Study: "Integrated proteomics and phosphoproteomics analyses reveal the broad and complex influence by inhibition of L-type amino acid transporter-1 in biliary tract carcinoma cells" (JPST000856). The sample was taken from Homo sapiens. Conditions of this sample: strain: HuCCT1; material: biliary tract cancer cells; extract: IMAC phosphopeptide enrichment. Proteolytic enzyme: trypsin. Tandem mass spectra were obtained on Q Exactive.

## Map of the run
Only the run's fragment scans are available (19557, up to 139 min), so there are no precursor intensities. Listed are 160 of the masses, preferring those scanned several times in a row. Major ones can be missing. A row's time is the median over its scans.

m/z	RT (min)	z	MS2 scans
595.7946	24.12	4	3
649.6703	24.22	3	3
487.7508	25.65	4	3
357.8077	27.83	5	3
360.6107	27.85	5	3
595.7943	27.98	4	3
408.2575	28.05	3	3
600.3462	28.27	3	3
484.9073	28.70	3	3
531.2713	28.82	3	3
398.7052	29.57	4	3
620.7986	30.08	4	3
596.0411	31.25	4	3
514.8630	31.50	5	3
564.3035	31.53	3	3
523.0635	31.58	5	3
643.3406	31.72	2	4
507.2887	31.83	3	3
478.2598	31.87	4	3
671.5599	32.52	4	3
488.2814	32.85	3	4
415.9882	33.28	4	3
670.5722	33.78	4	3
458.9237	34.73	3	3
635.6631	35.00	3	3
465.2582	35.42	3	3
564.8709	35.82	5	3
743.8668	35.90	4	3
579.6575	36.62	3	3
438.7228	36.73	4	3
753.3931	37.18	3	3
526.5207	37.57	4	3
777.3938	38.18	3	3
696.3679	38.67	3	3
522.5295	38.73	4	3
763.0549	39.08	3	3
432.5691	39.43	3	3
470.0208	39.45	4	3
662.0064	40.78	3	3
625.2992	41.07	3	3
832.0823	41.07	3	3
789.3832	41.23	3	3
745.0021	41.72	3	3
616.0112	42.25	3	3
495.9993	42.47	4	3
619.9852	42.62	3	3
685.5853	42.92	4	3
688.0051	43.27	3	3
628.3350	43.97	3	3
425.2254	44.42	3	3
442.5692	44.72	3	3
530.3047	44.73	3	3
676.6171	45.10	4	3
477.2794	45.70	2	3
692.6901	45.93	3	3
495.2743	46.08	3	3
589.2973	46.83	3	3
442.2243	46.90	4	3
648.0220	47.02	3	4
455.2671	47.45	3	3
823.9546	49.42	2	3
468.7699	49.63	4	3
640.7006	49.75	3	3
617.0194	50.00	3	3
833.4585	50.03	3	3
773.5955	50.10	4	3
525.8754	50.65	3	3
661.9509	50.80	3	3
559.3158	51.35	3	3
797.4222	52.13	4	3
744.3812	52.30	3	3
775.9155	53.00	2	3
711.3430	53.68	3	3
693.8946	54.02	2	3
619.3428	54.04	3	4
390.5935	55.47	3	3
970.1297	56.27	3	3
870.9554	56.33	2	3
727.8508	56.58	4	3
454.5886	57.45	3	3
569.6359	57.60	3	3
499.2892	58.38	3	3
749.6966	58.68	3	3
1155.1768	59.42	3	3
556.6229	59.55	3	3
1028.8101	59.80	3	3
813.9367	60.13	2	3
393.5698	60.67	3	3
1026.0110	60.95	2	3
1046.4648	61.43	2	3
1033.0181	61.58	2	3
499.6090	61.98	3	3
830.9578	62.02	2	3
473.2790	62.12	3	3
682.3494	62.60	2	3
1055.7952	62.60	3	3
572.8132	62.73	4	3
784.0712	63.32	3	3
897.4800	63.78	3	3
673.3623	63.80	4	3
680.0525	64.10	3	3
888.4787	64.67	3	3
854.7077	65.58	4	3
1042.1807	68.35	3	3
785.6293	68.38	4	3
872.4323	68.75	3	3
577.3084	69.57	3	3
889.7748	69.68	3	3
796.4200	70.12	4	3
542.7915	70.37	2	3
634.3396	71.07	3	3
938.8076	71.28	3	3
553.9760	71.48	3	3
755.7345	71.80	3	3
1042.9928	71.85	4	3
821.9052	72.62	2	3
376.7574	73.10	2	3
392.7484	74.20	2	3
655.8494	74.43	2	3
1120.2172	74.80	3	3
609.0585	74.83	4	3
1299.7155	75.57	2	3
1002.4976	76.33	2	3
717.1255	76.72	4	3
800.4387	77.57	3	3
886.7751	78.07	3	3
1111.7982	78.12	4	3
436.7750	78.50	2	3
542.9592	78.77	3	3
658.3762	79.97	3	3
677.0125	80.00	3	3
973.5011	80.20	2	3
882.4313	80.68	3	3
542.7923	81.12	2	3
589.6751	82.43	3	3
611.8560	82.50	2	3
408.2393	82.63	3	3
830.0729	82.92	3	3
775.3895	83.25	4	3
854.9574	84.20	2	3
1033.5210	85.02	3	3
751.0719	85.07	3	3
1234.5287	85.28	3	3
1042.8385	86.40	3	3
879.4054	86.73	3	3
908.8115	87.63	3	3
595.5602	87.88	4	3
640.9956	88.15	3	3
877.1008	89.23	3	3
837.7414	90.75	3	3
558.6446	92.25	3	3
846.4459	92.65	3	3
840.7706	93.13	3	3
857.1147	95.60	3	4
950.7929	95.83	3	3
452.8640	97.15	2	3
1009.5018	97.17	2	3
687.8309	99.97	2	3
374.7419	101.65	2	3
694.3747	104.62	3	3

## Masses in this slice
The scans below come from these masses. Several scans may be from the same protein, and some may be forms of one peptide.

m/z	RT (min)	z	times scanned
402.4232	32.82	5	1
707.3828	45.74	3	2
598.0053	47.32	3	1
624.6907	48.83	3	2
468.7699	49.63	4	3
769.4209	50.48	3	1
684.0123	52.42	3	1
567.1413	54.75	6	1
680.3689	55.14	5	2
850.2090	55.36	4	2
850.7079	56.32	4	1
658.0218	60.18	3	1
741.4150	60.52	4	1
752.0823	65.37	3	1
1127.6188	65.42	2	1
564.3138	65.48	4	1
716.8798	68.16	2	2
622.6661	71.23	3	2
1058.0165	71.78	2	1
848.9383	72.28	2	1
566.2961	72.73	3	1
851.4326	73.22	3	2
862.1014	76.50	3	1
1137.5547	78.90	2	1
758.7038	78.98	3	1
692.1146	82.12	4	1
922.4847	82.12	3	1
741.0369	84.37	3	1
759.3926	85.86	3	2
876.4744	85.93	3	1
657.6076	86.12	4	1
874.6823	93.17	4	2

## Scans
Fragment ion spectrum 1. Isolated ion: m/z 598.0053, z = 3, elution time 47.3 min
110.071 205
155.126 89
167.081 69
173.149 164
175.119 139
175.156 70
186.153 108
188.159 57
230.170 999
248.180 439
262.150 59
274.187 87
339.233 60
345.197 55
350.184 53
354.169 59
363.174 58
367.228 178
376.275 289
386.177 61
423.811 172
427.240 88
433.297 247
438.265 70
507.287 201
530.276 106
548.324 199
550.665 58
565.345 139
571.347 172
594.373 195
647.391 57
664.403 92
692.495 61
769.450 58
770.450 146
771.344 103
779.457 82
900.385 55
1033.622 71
Explained peaks: 376.275: y1 +K(tmt); 423.811: y3++ +IK(tmt); 594.373: y6++ +PED; 367.228: b1 +(tmt)-H; 438.265: b2 +A; 664.403: y8-H3PO4++; 507.287: b3-H3PO4; 339.233: a1; 565.345: precursor-H3PO4+++; 110.071: immonium H; 230.170: tag ion
Candidate: (tmt)-HAS(ph)PEDIK(tmt)K(tmt)
Est. probability: 99%
Runners-up: none found
Source protein: DnaJ homolog subfamily B member 6 (DNAJB6, O75190)

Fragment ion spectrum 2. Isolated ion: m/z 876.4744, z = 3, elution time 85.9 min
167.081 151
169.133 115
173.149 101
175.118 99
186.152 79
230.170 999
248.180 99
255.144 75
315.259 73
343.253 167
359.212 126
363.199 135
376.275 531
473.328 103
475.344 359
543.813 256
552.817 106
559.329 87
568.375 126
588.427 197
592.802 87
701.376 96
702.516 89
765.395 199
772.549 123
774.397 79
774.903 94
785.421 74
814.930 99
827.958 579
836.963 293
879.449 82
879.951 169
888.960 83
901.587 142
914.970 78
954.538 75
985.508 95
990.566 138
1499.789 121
Explained peaks: 376.275: y1 +K(tmt); 475.344: y2 +V; 588.427: y3 +I; 772.549: y5 +AL; 901.587: y6 +E; 359.212: b1 +(tmt)-E; 592.802: b6++; 543.813: b6-H3PO4++; 765.395: b10-H3PO4++; 814.930: b11-H3PO4++; 879.449: b12-H3PO4++; 914.970: b13-H3PO4++; 230.170: tag ion; 879.951: b12-H3PO4++ iso1
Candidate: (tmt)-ESS(ph)K(tmt)VDANEEVEALIVK(tmt)
Est. probability: 50%
Runners-up: (tmt)-ES(ph)SK(tmt)VDANEEVEALIVK(tmt) (prob. 45%)
These differ only in where the modification sits.
Source protein: Multidrug resistance-associated protein 1 (ABCC1, P33527)

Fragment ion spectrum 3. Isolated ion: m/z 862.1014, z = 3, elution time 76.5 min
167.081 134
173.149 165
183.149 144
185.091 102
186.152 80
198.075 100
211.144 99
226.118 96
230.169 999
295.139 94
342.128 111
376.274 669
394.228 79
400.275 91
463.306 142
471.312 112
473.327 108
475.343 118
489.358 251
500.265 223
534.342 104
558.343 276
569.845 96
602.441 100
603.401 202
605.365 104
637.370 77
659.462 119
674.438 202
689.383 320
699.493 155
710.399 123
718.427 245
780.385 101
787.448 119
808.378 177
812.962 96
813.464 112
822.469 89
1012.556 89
Explained peaks: 376.274: y1 +K(tmt); 463.306: y2 +S; 534.342: y3 +A; 718.427: y5 +PS; 808.378: b5; 787.448: y6-H3PO4; 394.228: y6-H3PO4++; 1012.556: y8-H3PO4; 500.265: b3-H3PO4; 710.399: b5-H3PO4; 780.385: a5; 230.169: tag ion
Candidate: (tmt)-SNS(ph)PLPSIQLQPQS(ph)PSASK(tmt)
Est. probability: 85%
Runners-up: something unlisted (prob. 15%)
Source protein: Isoform 2 of Protocadherin-1 (PCDH1, Q08174-2) (or a close relative)

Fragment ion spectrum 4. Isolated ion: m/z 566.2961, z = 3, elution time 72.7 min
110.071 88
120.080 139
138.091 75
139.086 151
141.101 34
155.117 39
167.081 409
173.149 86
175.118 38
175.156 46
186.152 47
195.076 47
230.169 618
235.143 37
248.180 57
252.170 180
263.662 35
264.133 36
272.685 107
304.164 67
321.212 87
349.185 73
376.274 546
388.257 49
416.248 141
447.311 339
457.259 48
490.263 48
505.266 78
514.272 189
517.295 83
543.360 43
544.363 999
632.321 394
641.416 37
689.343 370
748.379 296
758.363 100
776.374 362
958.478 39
Explained peaks: 376.274: y1 +K(tmt); 447.311: y2 +A; 544.363: y3 +P; 272.685: y3++; 641.416: y4 +P; 321.212: y4++; 416.248: b1 +(tmt)-W; 517.295: b2 +T; 632.321: b3 +D; 689.343: b4 +G; 776.374: b5 +S; 758.363: b5-H2O; 958.478: b7-H3PO4; 388.257: a1; 748.379: a5; 230.169: tag ion
Candidate: (tmt)-WTDGSLS(ph)PPAK(tmt)
Est. probability: 99%
Runners-up: none found
Source protein: Rho guanine nucleotide exchange factor 11 (ARHGEF11, O15085)

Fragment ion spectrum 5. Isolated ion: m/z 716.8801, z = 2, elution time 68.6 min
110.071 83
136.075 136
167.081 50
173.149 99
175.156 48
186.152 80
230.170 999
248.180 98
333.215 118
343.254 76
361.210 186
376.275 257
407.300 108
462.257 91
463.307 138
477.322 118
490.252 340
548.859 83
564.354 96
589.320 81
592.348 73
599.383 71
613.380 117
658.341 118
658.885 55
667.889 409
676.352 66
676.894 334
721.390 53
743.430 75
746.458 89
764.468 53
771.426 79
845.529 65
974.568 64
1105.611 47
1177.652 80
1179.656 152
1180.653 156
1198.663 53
Explained peaks: 376.275: y1 +K(tmt); 477.322: y2 +T; 592.348: y3 +D; 343.254: b1 +(tmt)-L; 743.430: b5-H3PO4; 667.889: precursor-H3PO4++; 230.170: tag ion
Candidate: (tmt)-LM(ox)AS(ph)LDTK(tmt)
Est. probability: 65%
Runners-up: something unlisted (prob. 35%)
Source protein: T cell receptor alpha variable 39 (TRAV39, A0A0B4J263), if the peptide is right

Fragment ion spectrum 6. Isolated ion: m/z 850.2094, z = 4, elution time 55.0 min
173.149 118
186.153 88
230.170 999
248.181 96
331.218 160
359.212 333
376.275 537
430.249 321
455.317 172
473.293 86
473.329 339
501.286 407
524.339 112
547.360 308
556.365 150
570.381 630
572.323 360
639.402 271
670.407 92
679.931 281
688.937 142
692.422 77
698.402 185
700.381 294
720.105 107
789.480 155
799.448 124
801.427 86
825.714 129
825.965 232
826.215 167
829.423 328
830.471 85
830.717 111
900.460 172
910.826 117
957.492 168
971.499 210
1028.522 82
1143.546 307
Explained peaks: 376.275: y1 +K(tmt); 473.329: y2 +P; 570.381: y3 +P; 359.212: b1 +(tmt)-E; 430.249: b2 +A; 501.286: b3 +A; 572.323: b4 +A; 700.381: b5 +Q; 829.423: b6 +E; 900.460: b7 +A; 1028.522: b9 +GA; 1143.546: b10 +D; 971.499: b16++; 455.317: y2-H2O; 639.402: y4-H3PO4; 547.360: y6-H3PO4++; 679.931: y9-H3PO4++; 331.218: a1; 473.293: a3; 801.427: a6; 825.714: precursor-H3PO4++++; 698.402: int(PGK(tmt)GE); 230.170: tag ion; 825.965: precursor-H3PO4++++ iso1; 826.215: precursor-H3PO4++++ iso2
Candidate: (tmt)-EAAAQEAGADTPGK(tmt)GEPPAPK(tmt)S(ph)PPK(tmt)
Est. probability: 98%
Runners-up: none found
Source protein: Formin-like protein 1 (FMNL1, O95466)

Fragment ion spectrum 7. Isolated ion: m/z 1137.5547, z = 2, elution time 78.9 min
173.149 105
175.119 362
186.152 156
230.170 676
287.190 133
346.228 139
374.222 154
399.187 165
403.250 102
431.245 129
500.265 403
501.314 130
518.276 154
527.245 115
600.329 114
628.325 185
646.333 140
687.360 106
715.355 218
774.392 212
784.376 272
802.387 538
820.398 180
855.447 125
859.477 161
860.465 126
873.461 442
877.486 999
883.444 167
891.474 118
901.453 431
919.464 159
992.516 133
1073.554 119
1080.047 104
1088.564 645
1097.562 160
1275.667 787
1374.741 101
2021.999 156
Explained peaks: 175.119: y1 +R; 501.314: y5; 877.486: y8 +QFT; 992.516: y9 +D; 1275.667: y12 +PSV; 1374.741: y13 +V; 287.190: b1 +(tmt)-G; 374.222: b2 +S; 431.245: b3 +G; 518.276: b4 +S; 646.333: b5 +Q; 859.477: y8-H2O; 860.465: y8-NH3; 500.265: b4-H2O; 628.325: b5-H2O; 715.355: b6-H2O; 802.387: b7-H3PO4; 901.453: b8-H3PO4; 346.228: a2; 403.250: a3; 1088.564: precursor-H3PO4++; 399.187: int(PSVD); 527.245: int(PSVDQ); 230.170: tag ion
Candidate: (tmt)-GSGSQSS(ph)VPSVDQFTGVGIR
Est. probability: 50%
Runners-up: (tmt)-GSGSQSSVPS(ph)VDQFTGVGIR (prob. 25%); (tmt)-GSGSQS(ph)SVPSVDQFTGVGIR (prob. 25%)
These differ only in where the modification sits.
Source protein: Structural maintenance of chromosomes protein 3 (SMC3, Q9UQE7)

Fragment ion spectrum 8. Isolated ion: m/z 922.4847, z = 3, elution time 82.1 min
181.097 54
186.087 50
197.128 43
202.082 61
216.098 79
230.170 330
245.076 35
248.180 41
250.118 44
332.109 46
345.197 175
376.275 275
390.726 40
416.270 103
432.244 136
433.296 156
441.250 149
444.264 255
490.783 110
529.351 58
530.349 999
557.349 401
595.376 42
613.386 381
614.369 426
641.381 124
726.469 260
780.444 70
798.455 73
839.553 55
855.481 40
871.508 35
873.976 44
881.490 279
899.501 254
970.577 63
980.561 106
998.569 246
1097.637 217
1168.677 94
Explained peaks: 376.275: y1 +K(tmt); 433.296: y2 +G; 530.349: y3 +P; 345.197: b1 +(tmt)-D; 444.264: b2 +V; 557.349: b3 +L; 614.369: b4 +G; 798.455: b6 +PS; 899.501: b7 +T; 998.569: b8 +V; 1097.637: b9 +V; 1168.677: b10 +A; 613.386: y4-H3PO4; 726.469: y5-H3PO4; 839.553: y6-H3PO4; 780.444: b6-H2O; 881.490: b7-H2O; 980.561: b8-H2O; 416.270: a2; 529.351: a3; 871.508: a7; 970.577: a8; 186.087: int(AN); 202.082: int(NS); 216.098: int(SQ); 245.076: int(DE); 332.109: int(SDE); 230.170: tag ion
Candidate: (tmt)-DVLGPSTVVANSDESQLLT(ph)PGK(tmt)
Est. probability: 99%
Runners-up: none found
Source protein: Oxysterol-binding protein-related protein 8 (OSBPL8, Q9BZF1)

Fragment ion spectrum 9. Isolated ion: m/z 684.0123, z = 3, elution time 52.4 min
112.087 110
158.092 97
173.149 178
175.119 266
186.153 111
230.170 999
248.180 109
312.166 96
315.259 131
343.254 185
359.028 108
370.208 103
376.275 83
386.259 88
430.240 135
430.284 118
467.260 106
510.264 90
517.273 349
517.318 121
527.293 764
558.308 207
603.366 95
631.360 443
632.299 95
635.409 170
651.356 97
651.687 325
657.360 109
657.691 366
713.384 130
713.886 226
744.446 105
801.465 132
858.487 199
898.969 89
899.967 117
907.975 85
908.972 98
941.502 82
Explained peaks: 175.119: y1 +R; 430.240: y4 +PTG; 527.293: y5 +P; 343.254: b1 +(tmt)-L; 430.284: b2 +S; 517.318: b3 +S; 631.360: b4 +N; 744.446: b5 +L; 801.465: b6 +G; 858.487: b7 +G; 158.092: y1-NH3; 510.264: y5-NH3; 713.384: b13-H3PO4++; 315.259: a1; 603.366: a4; 651.356: precursor-H3PO4+++; 112.087: immonium R-NH3; 230.170: tag ion
Candidate: (tmt)-LSSNLGGPGSSRT(ph)PPTGR
Est. probability: 80%
Runners-up: (tmt)-LSSNLGGPGSS(ph)RTPPTGR (prob. 10%); (tmt)-LSSNLGGPGS(ph)SRTPPTGR (prob. 10%)
These differ only in where the modification sits.
Source protein: Protein PRRC2A (PRRC2A, P48634)

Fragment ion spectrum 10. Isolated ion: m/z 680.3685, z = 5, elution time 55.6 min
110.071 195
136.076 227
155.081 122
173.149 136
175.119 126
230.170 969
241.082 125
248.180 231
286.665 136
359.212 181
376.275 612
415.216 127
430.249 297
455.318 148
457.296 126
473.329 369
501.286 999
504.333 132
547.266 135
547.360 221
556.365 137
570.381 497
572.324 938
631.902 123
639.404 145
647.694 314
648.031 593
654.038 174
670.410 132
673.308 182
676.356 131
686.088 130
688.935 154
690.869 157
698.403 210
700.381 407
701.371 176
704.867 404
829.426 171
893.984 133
The same neutral mass as scan 6, at another charge. A modification may sit on another residue here, which would move the fragments between the two sites. The peaks in common include scan 6's b2, b3, b4, b5, b6, y1, y2 and y3.
Explained peaks: 376.275: y1 +K(tmt); 473.329: y2 +P; 570.381: y3 +P; 556.365: y6++ +PK(tmt)S; 688.935: y9++ +PPA; 359.212: b1 +(tmt)-E; 430.249: b2 +A; 501.286: b3 +A; 572.324: b4 +A; 700.381: b5 +Q; 829.426: b6 +E; 455.318: y2-H2O; 639.404: y4-H2O; 547.360: y6-H2O++; 631.902: y8-NH3++; 155.081: int(PG); 698.403: int(PGK(tmt)GE); 230.170: tag ion
Candidate: (tmt)-EAAAQEAGADT(ph)PGK(tmt)GEPPAPK(tmt)SPPK(tmt)
Est. probability: 55%
Runners-up: (tmt)-EAAAQEAGADTPGK(tmt)GEPPAPK(tmt)S(ph)PPK(tmt) (prob. 35%)
These differ only in where the modification sits.
Source protein: Formin-like protein 1 (FMNL1, O95466)

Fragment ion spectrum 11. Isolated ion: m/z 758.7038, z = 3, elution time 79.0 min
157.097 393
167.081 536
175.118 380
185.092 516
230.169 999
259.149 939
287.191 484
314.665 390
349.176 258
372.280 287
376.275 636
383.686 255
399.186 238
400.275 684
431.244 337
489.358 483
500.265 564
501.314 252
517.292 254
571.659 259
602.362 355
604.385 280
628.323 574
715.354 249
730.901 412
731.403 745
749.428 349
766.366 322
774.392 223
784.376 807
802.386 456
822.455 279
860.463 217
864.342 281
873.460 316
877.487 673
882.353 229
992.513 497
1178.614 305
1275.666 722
Explained peaks: 175.118: y1 +R; 501.314: y5; 602.362: y6 +T; 749.428: y7 +F; 877.487: y8 +Q; 992.513: y9 +D; 1178.614: y11 +SV; 1275.666: y12 +P; 287.191: b1 +(tmt)-G; 431.244: b3 +SG; 860.463: y8-NH3; 500.265: b4-H3PO4; 628.323: b5-H3PO4; 715.354: b6-H3PO4; 802.386: b7-H3PO4; 882.353: b7-H2O; 157.097: int(GV); 167.081: int(PS-H2O); 185.092: int(PS); 399.186: int(PSVD); 230.169: tag ion
Candidate: (tmt)-GSGS(ph)QSSVPSVDQFTGVGIR
Est. probability: 95%
Runners-up: none found
Source protein: Structural maintenance of chromosomes protein 3 (SMC3, Q9UQE7)

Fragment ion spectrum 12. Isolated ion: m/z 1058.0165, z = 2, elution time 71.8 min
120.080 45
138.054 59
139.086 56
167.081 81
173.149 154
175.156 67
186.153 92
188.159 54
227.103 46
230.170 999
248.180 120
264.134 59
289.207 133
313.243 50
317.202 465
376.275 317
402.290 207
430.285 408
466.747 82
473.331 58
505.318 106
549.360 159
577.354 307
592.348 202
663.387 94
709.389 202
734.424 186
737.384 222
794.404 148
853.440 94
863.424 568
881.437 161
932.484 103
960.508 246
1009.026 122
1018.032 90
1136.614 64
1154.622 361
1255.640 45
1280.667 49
Explained peaks: 376.275: y1 +K(tmt); 505.318: y2 +E; 592.348: y3 +S; 663.387: y4 +A; 734.424: y5 +A; 1154.622: y9; 317.202: b1 +(tmt)-S; 430.285: b2 +L; 577.354: b3 +F; 737.384: b4 +C(cam); 794.404: b5 +G; 1136.614: y9-H2O; 1280.667: y11-H3PO4; 863.424: b6-H3PO4; 289.207: a1; 402.290: a2; 549.360: a3; 709.389: a4; 1009.026: precursor-H3PO4++; 227.103: int(PE); 120.080: immonium F; 230.170: tag ion
Candidate: (tmt)-SLFC(cam)GS(ph)PPPEAASEK(tmt)
Est. probability: 99%
Runners-up: none found
Source protein: Chloride channel protein 2 (CLCN2, P51788)

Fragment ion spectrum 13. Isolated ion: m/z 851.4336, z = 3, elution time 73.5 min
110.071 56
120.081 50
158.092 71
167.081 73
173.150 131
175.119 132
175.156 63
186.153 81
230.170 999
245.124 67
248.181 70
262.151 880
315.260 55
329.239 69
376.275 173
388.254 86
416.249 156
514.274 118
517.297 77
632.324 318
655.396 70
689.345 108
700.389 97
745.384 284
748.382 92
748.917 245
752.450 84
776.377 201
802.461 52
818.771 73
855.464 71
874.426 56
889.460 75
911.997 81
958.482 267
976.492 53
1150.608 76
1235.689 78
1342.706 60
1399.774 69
Compared with scan 4, this peptide measures about 855.41 Da heavier. Shared peaks include scan 4's b1, b2, b3, b4 and b5. Moved by the same mass, divided by the ion's charge: that scan's y3 to 1399.774 (y11 here), y3++ to 700.389 (y11++ here), y4++ to 748.917 (y12++ here).
Explained peaks: 175.119: y1 +R; 262.151: y2 +S; 745.384: y7; 874.426: y8 +E; 1399.774: y11 +PAK(tmt); 700.389: y11++; 748.917: y12++ +P; 416.249: b1 +(tmt)-W; 517.297: b2 +T; 632.324: b3 +D; 689.345: b4 +G; 776.377: b5 +S; 889.460: b6 +L; 158.092: y1-NH3; 245.124: y2-NH3; 911.997: y16-H3PO4++; 958.482: b7-H3PO4; 855.464: b12-H3PO4++; 388.254: a1; 748.382: a5; 818.771: precursor-H3PO4+++; 655.396: int(PAK(tmt)E); 752.450: int(PPAK(tmt)E); 230.170: tag ion
Candidate: (tmt)-WTDGSLS(ph)PPAK(tmt)EPLASDSR
Est. probability: 99%
Runners-up: none found
Source protein: Rho guanine nucleotide exchange factor 11 (ARHGEF11, O15085)

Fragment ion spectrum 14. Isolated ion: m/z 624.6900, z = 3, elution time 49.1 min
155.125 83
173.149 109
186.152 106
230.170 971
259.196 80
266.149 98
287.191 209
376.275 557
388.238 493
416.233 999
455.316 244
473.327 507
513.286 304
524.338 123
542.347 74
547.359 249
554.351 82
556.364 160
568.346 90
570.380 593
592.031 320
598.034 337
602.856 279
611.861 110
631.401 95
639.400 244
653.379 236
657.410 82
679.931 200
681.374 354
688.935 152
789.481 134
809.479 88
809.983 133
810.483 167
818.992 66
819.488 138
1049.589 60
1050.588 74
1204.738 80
Relative to scan 6, the neutral mass is about 1525.76 Da lighter. The peaks in common include that scan's y1, y2 and y3.
Explained peaks: 376.275: y1 +K(tmt); 473.327: y2 +P; 570.380: y3 +P; 287.191: b1 +(tmt)-G; 416.233: b2 +E; 513.286: b3 +P; 681.374: b5 +PA; 568.346: b7++ +PK(tmt); 455.316: y2-H2O; 639.400: y4-H3PO4; 547.359: y6-H3PO4++; 631.401: y8-H3PO4++; 679.931: y9-H3PO4++; 602.856: b8-H3PO4++; 259.196: a1; 388.238: a2; 653.379: a5; 592.031: precursor-H3PO4+++; 266.149: int(PPA); 230.170: tag ion
Candidate: (tmt)-GEPPAPK(tmt)S(ph)PPK(tmt)
Est. probability: 99%
Runners-up: none found
Source protein: Formin-like protein 1 (FMNL1, O95466)

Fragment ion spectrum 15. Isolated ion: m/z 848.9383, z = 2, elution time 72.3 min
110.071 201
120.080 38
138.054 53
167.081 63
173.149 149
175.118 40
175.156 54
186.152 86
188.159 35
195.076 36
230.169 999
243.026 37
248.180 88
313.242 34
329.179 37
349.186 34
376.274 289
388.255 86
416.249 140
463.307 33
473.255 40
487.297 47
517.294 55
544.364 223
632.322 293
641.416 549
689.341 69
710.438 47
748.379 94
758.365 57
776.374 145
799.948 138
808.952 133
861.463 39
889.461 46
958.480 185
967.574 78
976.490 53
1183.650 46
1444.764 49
The same neutral mass as scan 4, in a different charge state and at about the same time. Shared peaks include that scan's b1, b2, b3, b4, b5, y1, y3 and y4.
Explained peaks: 376.274: y1 +K(tmt); 544.364: y3 +PA; 641.416: y4 +P; 416.249: b1 +(tmt)-W; 517.294: b2 +T; 632.322: b3 +D; 689.341: b4 +G; 776.374: b5 +S; 889.461: b6 +L; 710.438: y5-H3PO4; 967.574: y8-H3PO4; 1183.650: y10-H3PO4; 758.365: b5-H2O; 958.480: b7-H3PO4; 388.255: a1; 748.379: a5; 861.463: a6; 799.948: precursor-H3PO4++; 230.169: tag ion
Candidate: (tmt)-WTDGSLS(ph)PPAK(tmt)
Est. probability: 99%
Runners-up: none found
Source protein: Rho guanine nucleotide exchange factor 11 (ARHGEF11, O15085)

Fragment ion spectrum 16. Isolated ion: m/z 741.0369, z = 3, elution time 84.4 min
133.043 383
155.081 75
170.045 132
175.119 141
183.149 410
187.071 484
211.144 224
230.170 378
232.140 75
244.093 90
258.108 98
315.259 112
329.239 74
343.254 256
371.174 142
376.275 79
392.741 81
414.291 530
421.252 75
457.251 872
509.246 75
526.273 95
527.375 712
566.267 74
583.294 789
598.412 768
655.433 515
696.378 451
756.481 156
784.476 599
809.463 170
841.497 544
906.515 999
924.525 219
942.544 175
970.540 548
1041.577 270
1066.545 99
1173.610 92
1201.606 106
Explained peaks: 175.119: y1 +R; 343.254: b1 +(tmt)-L; 414.291: b2 +A; 598.412: b4 +AL; 655.433: b5 +G; 841.497: b7 +AD; 315.259: a1; 244.093: int(GAD); 258.108: int(AEG); 230.170: tag ion
Candidate: (tmt)-LAALGADPAARDS(ph)DAEGRR
Est. probability: 85%
Runners-up: something unlisted (prob. 15%)
Source protein: Potassium channel subfamily K member 12 (KCNK12, Q9HB15)

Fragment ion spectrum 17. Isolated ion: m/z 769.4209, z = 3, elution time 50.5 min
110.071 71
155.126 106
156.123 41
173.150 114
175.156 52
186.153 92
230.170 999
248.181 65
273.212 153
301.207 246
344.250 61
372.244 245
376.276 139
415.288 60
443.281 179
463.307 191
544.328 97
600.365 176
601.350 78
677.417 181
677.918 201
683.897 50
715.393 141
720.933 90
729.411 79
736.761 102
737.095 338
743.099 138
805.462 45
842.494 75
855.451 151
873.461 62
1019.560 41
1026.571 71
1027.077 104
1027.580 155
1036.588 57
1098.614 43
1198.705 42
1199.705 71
Explained peaks: 376.276: y1 +K(tmt); 463.307: y2 +S; 600.365: y3 +H; 729.411: y4 +E; 842.494: y5 +L; 677.417: y8++ +PGK(tmt); 301.207: b1 +(tmt)-A; 372.244: b2 +A; 443.281: b3 +A; 544.328: b4 +T; 601.350: b5 +G; 715.393: b6 +N; 855.451: b8-H3PO4; 683.897: b11-H3PO4++; 273.212: a1; 344.250: a2; 415.288: a3; 736.761: precursor-H3PO4+++; 110.071: immonium H; 230.170: tag ion; 677.918: y8++ iso1
Candidate: (tmt)-AAATGNAS(ph)PGK(tmt)LEHSK(tmt)
Est. probability: 99%
Runners-up: none found
Source protein: Lysine-specific histone demethylase 2 (KDM1B, Q8NB78)

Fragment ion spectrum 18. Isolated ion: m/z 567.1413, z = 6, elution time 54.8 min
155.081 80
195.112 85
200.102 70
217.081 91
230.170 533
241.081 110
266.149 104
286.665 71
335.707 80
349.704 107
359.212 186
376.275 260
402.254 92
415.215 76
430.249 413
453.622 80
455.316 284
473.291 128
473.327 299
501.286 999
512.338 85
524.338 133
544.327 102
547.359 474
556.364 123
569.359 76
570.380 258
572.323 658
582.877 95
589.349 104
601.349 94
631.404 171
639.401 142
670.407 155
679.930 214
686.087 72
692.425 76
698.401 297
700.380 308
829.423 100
The same neutral mass as scan 6, in a different charge state and at about the same time. Recurring here: scan 6's b2, b3, b4, b5, b6, y1, y2 and y3.
Explained peaks: 376.275: y1 +K(tmt); 473.327: y2 +P; 570.380: y3 +P; 359.212: b1 +(tmt)-E; 430.249: b2 +A; 501.286: b3 +A; 572.323: b4 +A; 700.380: b5 +Q; 829.423: b6 +E; 455.316: y2-H2O; 639.401: y4-H3PO4; 547.359: y6-H3PO4++; 582.877: y7-H3PO4++; 631.404: y8-H3PO4++; 679.930: y9-H3PO4++; 402.254: a2; 473.291: a3; 544.327: a4; 155.081: int(PG); 195.112: int(PP); 200.102: int(AQ); 217.081: int(DT); 266.149: int(PPA); 512.338: int(PGK(tmt)); 569.359: int(PGK(tmt)G); 601.349: int(GK(tmt)GE); 698.401: int(PGK(tmt)GE); 230.170: tag ion
Candidate: (tmt)-EAAAQEAGADTPGK(tmt)GEPPAPK(tmt)S(ph)PPK(tmt)
Est. probability: 99%
Runners-up: none found
Source protein: Formin-like protein 1 (FMNL1, O95466)

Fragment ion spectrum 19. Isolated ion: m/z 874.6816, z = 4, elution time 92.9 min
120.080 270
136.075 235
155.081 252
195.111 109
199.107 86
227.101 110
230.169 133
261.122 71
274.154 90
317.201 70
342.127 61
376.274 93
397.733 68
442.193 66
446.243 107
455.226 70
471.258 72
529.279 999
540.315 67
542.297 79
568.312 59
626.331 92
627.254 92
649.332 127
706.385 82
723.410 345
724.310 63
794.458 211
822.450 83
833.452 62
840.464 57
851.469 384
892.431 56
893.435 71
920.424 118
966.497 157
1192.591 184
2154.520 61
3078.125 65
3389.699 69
Explained peaks: 723.410: y7; 851.469: y9 +GA; 966.497: y10 +N(deam); 1192.591: y12 +PE; 317.201: b1 +(tmt)-S; 446.243: b2 +E; 627.254: b3 +T(ph); 724.310: b4 +P; 920.424: b6 +PV; 706.385: y7-NH3; 833.452: y9-H2O; 529.279: b3-H3PO4; 626.331: b4-H3PO4; 822.450: b6-H3PO4; 892.431: a6; 155.081: int(PG); 195.111: int(PP); 199.107: int(PE-CO); 227.101: int(PE); 261.122: int(PY); 342.127: int(PEN(deam)); 455.226: int(PPPY); 471.258: int(PPYL); 542.297: int(PPYLA); 568.312: int(PPPYL); 649.332: int(PPPPPY); 120.080: immonium F; 136.075: immonium Y; 230.169: tag ion
Candidate: (tmt)-SET(ph)PPVPPPPPYLASYPGFPEN(deam)GAPGPPISR
Est. probability: 90%
Runners-up: none found
Source protein: Protein PRRC2A (PRRC2A, P48634)

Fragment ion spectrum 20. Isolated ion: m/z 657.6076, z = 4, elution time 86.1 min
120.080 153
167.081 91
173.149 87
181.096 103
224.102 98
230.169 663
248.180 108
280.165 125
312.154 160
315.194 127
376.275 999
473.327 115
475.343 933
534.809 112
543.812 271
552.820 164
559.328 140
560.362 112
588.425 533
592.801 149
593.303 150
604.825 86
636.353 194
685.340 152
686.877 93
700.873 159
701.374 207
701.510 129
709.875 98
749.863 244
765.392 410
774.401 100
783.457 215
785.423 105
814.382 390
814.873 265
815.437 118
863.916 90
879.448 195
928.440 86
Explained peaks: 376.275: y1 +K(tmt); 475.343: y2 +V; 588.425: y3 +I; 701.510: y4 +L; 592.801: b6++; 685.340: b8++ +AN; 749.863: b9++ +E; 814.382: b10++ +E; 863.916: b11++ +V; 928.440: b12++ +E; 543.812: b6-H3PO4++; 636.353: b8-H3PO4++; 700.873: b9-H3PO4++; 765.392: b10-H3PO4++; 879.448: b12-H3PO4++; 230.169: tag ion; 593.303: b6++ iso1; 701.374: b9-H3PO4++ iso1
Candidate: (tmt)-ES(ph)SK(tmt)VDANEEVEALIVK(tmt)
Est. probability: 55%
Runners-up: (tmt)-ESS(ph)K(tmt)VDANEEVEALIVK(tmt) (prob. 40%)
These differ only in where the modification sits.
Source protein: Multidrug resistance-associated protein 1 (ABCC1, P33527)

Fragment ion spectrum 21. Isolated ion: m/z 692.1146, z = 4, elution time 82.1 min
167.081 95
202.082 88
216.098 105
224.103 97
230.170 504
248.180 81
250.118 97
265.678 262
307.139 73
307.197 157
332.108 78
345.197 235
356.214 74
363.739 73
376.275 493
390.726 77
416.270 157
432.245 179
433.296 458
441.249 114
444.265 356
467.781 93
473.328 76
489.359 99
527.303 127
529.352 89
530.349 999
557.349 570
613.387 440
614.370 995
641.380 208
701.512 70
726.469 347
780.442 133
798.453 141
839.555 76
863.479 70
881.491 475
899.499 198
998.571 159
The same neutral mass as scan 8, in a different charge state and at about the same time. The peaks in common include that scan's b3, b4, b6, b7, b8, y1, y2 and y3.
Explained peaks: 376.275: y1 +K(tmt); 433.296: y2 +G; 530.349: y3 +P; 265.678: y3++; 345.197: b1 +(tmt)-D; 444.265: b2 +V; 557.349: b3 +L; 614.370: b4 +G; 798.453: b6 +PS; 899.499: b7 +T; 998.571: b8 +V; 613.387: y4-H3PO4; 307.197: y4-H3PO4++; 726.469: y5-H3PO4; 363.739: y5-H3PO4++; 839.555: y6-H3PO4; 780.442: b6-H2O; 881.491: b7-H2O; 416.270: a2; 529.352: a3; 202.082: int(NS); 216.098: int(SQ); 332.108: int(SDE); 230.170: tag ion
Candidate: (tmt)-DVLGPSTVVANSDESQLLT(ph)PGK(tmt)
Est. probability: 99%
Runners-up: none found
Source protein: Oxysterol-binding protein-related protein 8 (OSBPL8, Q9BZF1)

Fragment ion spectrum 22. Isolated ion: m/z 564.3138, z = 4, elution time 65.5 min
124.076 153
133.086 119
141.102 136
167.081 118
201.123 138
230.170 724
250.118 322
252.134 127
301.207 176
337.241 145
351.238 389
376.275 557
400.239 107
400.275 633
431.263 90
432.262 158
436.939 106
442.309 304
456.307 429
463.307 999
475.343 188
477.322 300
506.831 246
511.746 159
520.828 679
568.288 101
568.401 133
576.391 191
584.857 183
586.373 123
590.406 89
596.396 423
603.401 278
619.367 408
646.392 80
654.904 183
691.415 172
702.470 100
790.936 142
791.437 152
Explained peaks: 376.275: y1 +K(tmt); 463.307: y2 +S; 576.391: y3 +L; 691.415: y4 +D; 351.238: b2++ +(tmt)-NK(tmt); 456.307: b4++ +PL; 520.828: b5++ +E; 584.857: b6++ +Q; 619.367: b7-H3PO4++; 790.936: b10-H3PO4++; 201.123: int(LS); 568.401: int(K(tmt)PL); 230.170: tag ion; 791.437: b10-H3PO4++ iso1
Candidate: (tmt)-NK(tmt)PLEQS(ph)VEDLSK(tmt)
Est. probability: 99%
Runners-up: none found
Source protein: Formin-like protein 1 (FMNL1, O95466)

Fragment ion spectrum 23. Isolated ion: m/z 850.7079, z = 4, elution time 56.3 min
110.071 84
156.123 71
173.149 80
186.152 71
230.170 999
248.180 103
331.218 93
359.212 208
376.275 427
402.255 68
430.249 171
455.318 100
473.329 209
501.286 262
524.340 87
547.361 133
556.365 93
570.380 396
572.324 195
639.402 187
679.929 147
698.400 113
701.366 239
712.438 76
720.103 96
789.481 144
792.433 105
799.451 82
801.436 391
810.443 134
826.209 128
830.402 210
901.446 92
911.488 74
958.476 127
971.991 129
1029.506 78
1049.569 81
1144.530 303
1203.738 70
Explained peaks: 376.275: y1 +K(tmt); 473.329: y2 +P; 570.380: y3 +P; 556.365: y6++ +PK(tmt)S; 359.212: b1 +(tmt)-E; 430.249: b2 +A; 501.286: b3 +A; 572.324: b4 +A; 701.366: b5 +Q(deam); 830.402: b6 +E; 901.446: b7 +A; 1029.506: b9 +GA; 1144.530: b10 +D; 455.318: y2-H2O; 639.402: y4-H2O; 547.361: y6-H2O++; 679.929: y9-H2O++; 331.218: a1; 402.255: a2; 698.400: int(PGK(tmt)GE); 230.170: tag ion
Candidate: (tmt)-EAAAQ(deam)EAGADT(ph)PGK(tmt)GEPPAPK(tmt)SPPK(tmt) as its M+1 isotope
Est. probability: 90%
Runners-up: none found
Source protein: Formin-like protein 1 (FMNL1, O95466)

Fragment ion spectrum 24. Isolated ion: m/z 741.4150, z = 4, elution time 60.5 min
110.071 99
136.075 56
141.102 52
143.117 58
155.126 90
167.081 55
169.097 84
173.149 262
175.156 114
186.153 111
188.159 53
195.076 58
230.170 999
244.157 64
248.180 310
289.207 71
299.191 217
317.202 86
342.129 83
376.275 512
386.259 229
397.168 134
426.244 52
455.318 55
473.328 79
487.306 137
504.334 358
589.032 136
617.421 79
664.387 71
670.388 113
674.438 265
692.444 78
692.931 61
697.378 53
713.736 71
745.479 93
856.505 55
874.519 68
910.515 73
Explained peaks: 376.275: y1 +K(tmt); 504.334: y2 +Q; 617.421: y3 +L; 674.438: y4 +G; 745.479: y5 +A; 874.519: y6 +E; 397.168: b1 +(tmt)-S(ph); 426.244: b3++ +PK(tmt); 487.306: y2-NH3; 244.157: y2-NH3++; 856.505: y6-H2O; 230.170: tag ion
Candidate: (tmt)-S(ph)PK(tmt)PVK(tmt)PVEDEDEAGLQK(tmt)
Est. probability: 90%
Runners-up: none found
Source protein: Isoform 2 of Protocadherin-1 (PCDH1, Q08174-2) (or a close relative)

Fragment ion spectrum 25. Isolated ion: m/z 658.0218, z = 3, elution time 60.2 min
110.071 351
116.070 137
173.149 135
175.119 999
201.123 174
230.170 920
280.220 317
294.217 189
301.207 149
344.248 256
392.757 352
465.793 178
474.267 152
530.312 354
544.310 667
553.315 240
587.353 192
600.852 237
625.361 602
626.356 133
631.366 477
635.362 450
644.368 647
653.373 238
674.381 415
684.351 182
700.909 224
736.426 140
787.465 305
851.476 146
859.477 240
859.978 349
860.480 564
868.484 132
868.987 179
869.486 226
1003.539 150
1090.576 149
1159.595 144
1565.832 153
Explained peaks: 175.119: y1 +R; 474.267: y4 +AVE; 587.353: y5 +L; 674.381: y6 +S; 787.465: y7 +I; 1003.539: y9 +SE; 1090.576: y10 +S; 294.217: b1++ +(tmt)-K(tmt); 1159.595: y11-H3PO4; 392.757: b3-H3PO4++; 544.310: b6-H3PO4++; 600.852: b7-H3PO4++; 644.368: b8-H3PO4++; 684.351: b8-H2O++; 700.909: b9-H3PO4++; 736.426: b10-H3PO4++; 625.361: precursor-H3PO4+++; 201.123: int(IS); 230.170: tag ion
Candidate: (tmt)-K(tmt)QS(ph)SSEISLAVER
Est. probability: 99%
Runners-up: none found
Source protein: Protein PRRC2A (PRRC2A, P48634)

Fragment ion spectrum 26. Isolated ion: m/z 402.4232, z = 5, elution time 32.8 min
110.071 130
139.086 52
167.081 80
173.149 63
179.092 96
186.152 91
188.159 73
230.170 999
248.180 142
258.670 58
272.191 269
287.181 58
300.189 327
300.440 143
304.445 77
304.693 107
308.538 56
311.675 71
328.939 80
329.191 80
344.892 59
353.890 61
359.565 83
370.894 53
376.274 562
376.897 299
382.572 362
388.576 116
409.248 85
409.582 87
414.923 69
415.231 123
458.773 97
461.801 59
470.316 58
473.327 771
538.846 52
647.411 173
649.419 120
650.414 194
Explained peaks: no assignments
Candidate: no reliable match

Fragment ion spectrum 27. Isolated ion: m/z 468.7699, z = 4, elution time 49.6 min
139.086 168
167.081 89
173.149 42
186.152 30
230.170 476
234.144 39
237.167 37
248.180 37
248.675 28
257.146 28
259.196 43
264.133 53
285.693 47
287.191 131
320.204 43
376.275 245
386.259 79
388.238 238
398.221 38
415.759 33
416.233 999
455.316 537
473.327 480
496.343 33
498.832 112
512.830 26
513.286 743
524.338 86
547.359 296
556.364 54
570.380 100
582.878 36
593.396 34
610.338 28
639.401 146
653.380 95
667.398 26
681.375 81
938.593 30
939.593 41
The same neutral mass as scan 14, at another charge. The peaks in common include scan 14's b1, b2, b3, b5, y1, y2 and y3.
Explained peaks: 376.275: y1 +K(tmt); 473.327: y2 +P; 237.167: y2++; 570.380: y3 +P; 285.693: y3++; 287.191: b1 +(tmt)-G; 416.233: b2 +E; 513.286: b3 +P; 610.338: b4 +P; 681.375: b5 +A; 455.316: y2-H2O; 639.401: y4-H3PO4; 320.204: y4-H3PO4++; 498.832: y5-H3PO4++; 547.359: y6-H3PO4++; 582.878: y7-H3PO4++; 398.221: b2-H2O; 259.196: a1; 388.238: a2; 653.380: a5; 230.170: tag ion
Candidate: (tmt)-GEPPAPK(tmt)S(ph)PPK(tmt)
Est. probability: 99%
Runners-up: none found
Source protein: Formin-like protein 1 (FMNL1, O95466)

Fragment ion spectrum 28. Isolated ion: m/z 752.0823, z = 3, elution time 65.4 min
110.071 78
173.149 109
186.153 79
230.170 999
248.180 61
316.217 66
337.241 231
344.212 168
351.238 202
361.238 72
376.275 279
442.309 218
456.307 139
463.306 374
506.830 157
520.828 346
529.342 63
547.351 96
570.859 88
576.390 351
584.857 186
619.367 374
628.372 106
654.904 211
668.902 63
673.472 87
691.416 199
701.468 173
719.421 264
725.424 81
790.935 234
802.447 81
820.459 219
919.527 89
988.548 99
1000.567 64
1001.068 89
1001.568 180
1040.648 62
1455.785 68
Same neutral mass as scan 22, in a different charge state and at about the same time. Recurring here: that scan's b2++, b4++, b5++, b6++, y1, y2, y3 and y4.
Explained peaks: 376.275: y1 +K(tmt); 463.306: y2 +S; 576.390: y3 +L; 691.416: y4 +D; 820.459: y5 +E; 919.527: y6 +V; 344.212: b1 +(tmt)-N; 701.468: b2 +K(tmt); 351.238: b2++; 456.307: b4++ +PL; 1040.648: b5 +E; 520.828: b5++; 584.857: b6++ +Q; 802.447: y5-H2O; 988.548: y7-H3PO4; 1455.785: y11-H3PO4; 619.367: b7-H3PO4++; 668.902: b8-H3PO4++; 790.935: b10-H3PO4++; 316.217: a1; 673.472: a2; 719.421: precursor-H3PO4+++; 230.170: tag ion
Candidate: (tmt)-NK(tmt)PLEQS(ph)VEDLSK(tmt)
Est. probability: 99%
Runners-up: none found
Source protein: Formin-like protein 1 (FMNL1, O95466)

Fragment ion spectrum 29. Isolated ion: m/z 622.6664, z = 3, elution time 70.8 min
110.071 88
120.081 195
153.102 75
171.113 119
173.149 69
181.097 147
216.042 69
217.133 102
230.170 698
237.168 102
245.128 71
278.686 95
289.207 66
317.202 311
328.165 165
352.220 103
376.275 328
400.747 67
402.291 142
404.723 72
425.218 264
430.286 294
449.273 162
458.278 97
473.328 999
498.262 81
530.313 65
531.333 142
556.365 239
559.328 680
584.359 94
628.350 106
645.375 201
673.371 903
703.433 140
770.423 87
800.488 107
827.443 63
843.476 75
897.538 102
Explained peaks: 376.275: y1 +K(tmt); 473.328: y2 +P; 237.168: y2++; 498.262: y6++; 317.202: b1 +(tmt)-S; 430.286: b2 +L; 559.328: b3 +E; 673.371: b4 +N; 770.423: b5 +P; 556.365: y3-H3PO4; 278.686: y3-H3PO4++; 703.433: y4-H3PO4; 352.220: y4-H3PO4++; 800.488: y5-H3PO4; 400.747: y5-H3PO4++; 897.538: y6-H3PO4; 449.273: y6-H3PO4++; 289.207: a1; 402.291: a2; 531.333: a3; 645.375: a4; 217.133: int(PF-CO); 245.128: int(PF); 120.081: immonium F; 230.170: tag ion
Candidate: (tmt)-SLENPTPPFT(ph)PK(tmt)
Est. probability: 99%
Runners-up: none found
Source protein: Rho guanine nucleotide exchange factor 11 (ARHGEF11, O15085)

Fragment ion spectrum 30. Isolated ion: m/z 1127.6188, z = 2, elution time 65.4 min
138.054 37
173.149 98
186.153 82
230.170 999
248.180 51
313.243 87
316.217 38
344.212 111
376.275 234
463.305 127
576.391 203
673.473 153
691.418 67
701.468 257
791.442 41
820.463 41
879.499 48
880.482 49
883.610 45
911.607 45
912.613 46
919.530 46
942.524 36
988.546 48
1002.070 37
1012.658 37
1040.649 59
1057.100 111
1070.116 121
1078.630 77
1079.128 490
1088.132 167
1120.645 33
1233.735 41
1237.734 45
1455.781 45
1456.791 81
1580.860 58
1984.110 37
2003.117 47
Same neutral mass as scan 28, at another charge and at about the same time. Shared peaks include that scan's b2, b5, y1, y2, y3, y4, y5 and y6.
Explained peaks: 376.275: y1 +K(tmt); 463.305: y2 +S; 576.391: y3 +L; 691.418: y4 +D; 820.463: y5 +E; 919.530: y6 +V; 344.212: b1 +(tmt)-N; 701.468: b2 +K(tmt); 911.607: b4 +PL; 1040.649: b5 +E; 988.546: y7-H3PO4; 1455.781: y11-H3PO4; 1237.734: b7-H3PO4; 1580.860: b10-H3PO4; 316.217: a1; 673.473: a2; 883.610: a4; 1012.658: a5; 1078.630: precursor-H3PO4++; 230.170: tag ion; 912.613: b4 iso1
Candidate: (tmt)-NK(tmt)PLEQS(ph)VEDLSK(tmt)
Est. probability: 99%
Runners-up: none found
Source protein: Formin-like protein 1 (FMNL1, O95466)

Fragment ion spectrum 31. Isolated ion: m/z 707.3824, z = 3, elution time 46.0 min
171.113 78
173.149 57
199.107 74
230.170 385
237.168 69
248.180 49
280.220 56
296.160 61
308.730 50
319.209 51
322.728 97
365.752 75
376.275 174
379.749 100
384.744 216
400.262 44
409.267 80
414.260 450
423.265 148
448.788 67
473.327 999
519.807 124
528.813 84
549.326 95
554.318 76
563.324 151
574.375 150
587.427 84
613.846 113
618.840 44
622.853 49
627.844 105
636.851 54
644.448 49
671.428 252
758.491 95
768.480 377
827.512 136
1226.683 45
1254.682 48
Explained peaks: 376.275: y1 +K(tmt); 473.327: y2 +P; 237.168: y2++; 574.375: y3 +T; 671.428: y4 +P; 768.480: y5 +P; 384.744: y5++; 587.427: b1 +(tmt)-K(tmt); 644.448: b2 +G; 322.728: b2++; 758.491: b3 +N; 379.749: b3++; 827.512: b4-H3PO4; 414.260: b4-H3PO4++; 519.807: b6-H3PO4++; 563.324: b7-H3PO4++; 1254.682: b8-H3PO4; 627.844: b8-H3PO4++; 171.113: int(PT-CO); 199.107: int(PT); 296.160: int(PPT); 230.170: tag ion
Candidate: (tmt)-K(tmt)GNS(ph)PNSEPPTPK(tmt)
Est. probability: 95%
Runners-up: (tmt)-K(tmt)GNSPNS(ph)EPPTPK(tmt) (prob. 5%)
These differ only in where the modification sits.
Source protein: Protein PRRC2A (PRRC2A, P48634)

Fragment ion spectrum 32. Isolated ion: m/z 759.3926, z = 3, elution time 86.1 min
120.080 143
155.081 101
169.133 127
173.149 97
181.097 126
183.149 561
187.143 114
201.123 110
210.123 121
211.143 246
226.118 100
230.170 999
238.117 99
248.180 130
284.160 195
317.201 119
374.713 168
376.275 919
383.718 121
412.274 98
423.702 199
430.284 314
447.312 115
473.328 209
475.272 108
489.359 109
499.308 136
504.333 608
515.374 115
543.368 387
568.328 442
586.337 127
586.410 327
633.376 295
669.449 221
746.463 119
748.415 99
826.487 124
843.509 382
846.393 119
Explained peaks: 376.275: y1 +K(tmt); 447.312: y2 +A; 504.333: y3 +G; 633.376: y4 +E; 746.463: y5 +L; 843.509: y6 +P; 317.201: b1 +(tmt)-S; 430.284: b2 +L; 826.487: y6-NH3; 412.274: b2-H2O; 499.308: b3-H2O; 586.337: b4-H3PO4; 230.170: tag ion
Candidate: (tmt)-SLSS(ph)PTVT(ph)LSAPLEGAK(tmt)
Est. probability: 20%
Runners-up: (tmt)-SLSS(ph)PTVTLS(ph)APLEGAK(tmt) (prob. 15%); (tmt)-SLSS(ph)PT(ph)VTLSAPLEGAK(tmt) (prob. 15%); (tmt)-SLS(ph)SPTVT(ph)LSAPLEGAK(tmt) (prob. 15%); something unlisted (prob. 35%)
These differ only in where the modification sits.
Source protein: E3 ubiquitin-protein ligase NEDD4-like (NEDD4L, Q96PU5), if the peptide is right

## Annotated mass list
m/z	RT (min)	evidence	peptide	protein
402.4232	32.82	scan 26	no label	-
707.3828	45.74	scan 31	(tmt)-K(tmt)GNS(ph)PNSEPPTPK(tmt) (site uncertain)	PRRC2A
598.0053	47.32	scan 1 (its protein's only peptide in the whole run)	(tmt)-HAS(ph)PEDIK(tmt)K(tmt)	DNAJB6 (rests on one peptide)
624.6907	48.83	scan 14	(tmt)-GEPPAPK(tmt)S(ph)PPK(tmt)	FMNL1
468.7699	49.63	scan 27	(tmt)-GEPPAPK(tmt)S(ph)PPK(tmt)	FMNL1
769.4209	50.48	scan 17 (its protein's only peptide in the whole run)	(tmt)-AAATGNAS(ph)PGK(tmt)LEHSK(tmt)	KDM1B (rests on one peptide)
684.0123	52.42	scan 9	(tmt)-LSSNLGGPGSSRT(ph)PPTGR (site uncertain)	PRRC2A
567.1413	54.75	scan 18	(tmt)-EAAAQEAGADTPGK(tmt)GEPPAPK(tmt)S(ph)PPK(tmt)	FMNL1
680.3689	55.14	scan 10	(tmt)-EAAAQEAGADT(ph)PGK(tmt)GEPPAPK(tmt)SPPK(tmt) (site uncertain)	FMNL1
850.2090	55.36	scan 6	(tmt)-EAAAQEAGADTPGK(tmt)GEPPAPK(tmt)S(ph)PPK(tmt)	FMNL1
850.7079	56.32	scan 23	(tmt)-EAAAQ(deam)EAGADT(ph)PGK(tmt)GEPPAPK(tmt)SPPK(tmt) as its M+1 isotope	FMNL1
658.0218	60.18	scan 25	(tmt)-K(tmt)QS(ph)SSEISLAVER	PRRC2A
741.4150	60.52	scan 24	(tmt)-S(ph)PK(tmt)PVK(tmt)PVEDEDEAGLQK(tmt)	PCDH1 (or a close relative)
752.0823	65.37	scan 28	(tmt)-NK(tmt)PLEQS(ph)VEDLSK(tmt)	FMNL1
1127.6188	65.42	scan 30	(tmt)-NK(tmt)PLEQS(ph)VEDLSK(tmt)	FMNL1
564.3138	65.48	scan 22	(tmt)-NK(tmt)PLEQS(ph)VEDLSK(tmt)	FMNL1
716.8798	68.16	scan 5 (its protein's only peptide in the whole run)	(tmt)-LM(ox)AS(ph)LDTK(tmt) (uncertain)	TRAV39, if the peptide is right (rests on one peptide)
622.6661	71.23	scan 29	(tmt)-SLENPTPPFT(ph)PK(tmt)	ARHGEF11
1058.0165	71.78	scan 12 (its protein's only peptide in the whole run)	(tmt)-SLFC(cam)GS(ph)PPPEAASEK(tmt)	CLCN2 (rests on one peptide)
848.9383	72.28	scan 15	(tmt)-WTDGSLS(ph)PPAK(tmt)	ARHGEF11
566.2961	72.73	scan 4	(tmt)-WTDGSLS(ph)PPAK(tmt)	ARHGEF11
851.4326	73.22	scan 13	(tmt)-WTDGSLS(ph)PPAK(tmt)EPLASDSR	ARHGEF11
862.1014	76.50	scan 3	(tmt)-SNS(ph)PLPSIQLQPQS(ph)PSASK(tmt)	PCDH1 (or a close relative)
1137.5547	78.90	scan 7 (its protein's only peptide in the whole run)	(tmt)-GSGSQSS(ph)VPSVDQFTGVGIR (site uncertain)	SMC3 (rests on one peptide)
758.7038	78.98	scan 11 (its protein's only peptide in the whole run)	(tmt)-GSGS(ph)QSSVPSVDQFTGVGIR	SMC3 (rests on one peptide)
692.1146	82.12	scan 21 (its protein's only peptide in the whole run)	(tmt)-DVLGPSTVVANSDESQLLT(ph)PGK(tmt)	OSBPL8 (rests on one peptide)
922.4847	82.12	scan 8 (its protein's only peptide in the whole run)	(tmt)-DVLGPSTVVANSDESQLLT(ph)PGK(tmt)	OSBPL8 (rests on one peptide)
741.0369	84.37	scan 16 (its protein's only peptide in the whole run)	(tmt)-LAALGADPAARDS(ph)DAEGRR	KCNK12 (rests on one peptide)
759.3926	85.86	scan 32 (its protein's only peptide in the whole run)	(tmt)-SLSS(ph)PTVT(ph)LSAPLEGAK(tmt) (only a guess)	NEDD4L, if the peptide is right (rests on one peptide)
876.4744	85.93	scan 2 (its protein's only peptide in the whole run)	(tmt)-ESS(ph)K(tmt)VDANEEVEALIVK(tmt) (site uncertain)	ABCC1 (rests on one peptide)
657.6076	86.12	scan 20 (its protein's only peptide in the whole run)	(tmt)-ES(ph)SK(tmt)VDANEEVEALIVK(tmt) (site uncertain)	ABCC1 (rests on one peptide)
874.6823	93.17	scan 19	(tmt)-SET(ph)PPVPPPPPYLASYPGFPEN(deam)GAPGPPISR	PRRC2A

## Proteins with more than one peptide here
- Scans 3 and 24: 2 peptides of Isoform 2 of Protocadherin-1 (PCDH1, Q08174-2). These scans cover residues 918-935 and 971-989 of its 1237 residues. Each could also come from a close relative.
- Scans 4, 13, 15 and 29: 3 peptides of Rho guanine nucleotide exchange factor 11 (ARHGEF11, O15085). These scans cover residues 663-674 and 1474-1492 of its 1522 residues.
- Scans 6, 10, 14, 18, 22, 23, 27, 28 and 30: 3 peptides of Formin-like protein 1 (FMNL1, O95466). These scans cover residues 178-190 and 1010-1034 of its 1100 residues.
- Scans 9, 19, 25 and 31: 4 peptides of Protein PRRC2A (PRRC2A, P48634). These scans cover residues 377-389, 454-466, 823-853 and 2064-2081 of its 2157 residues.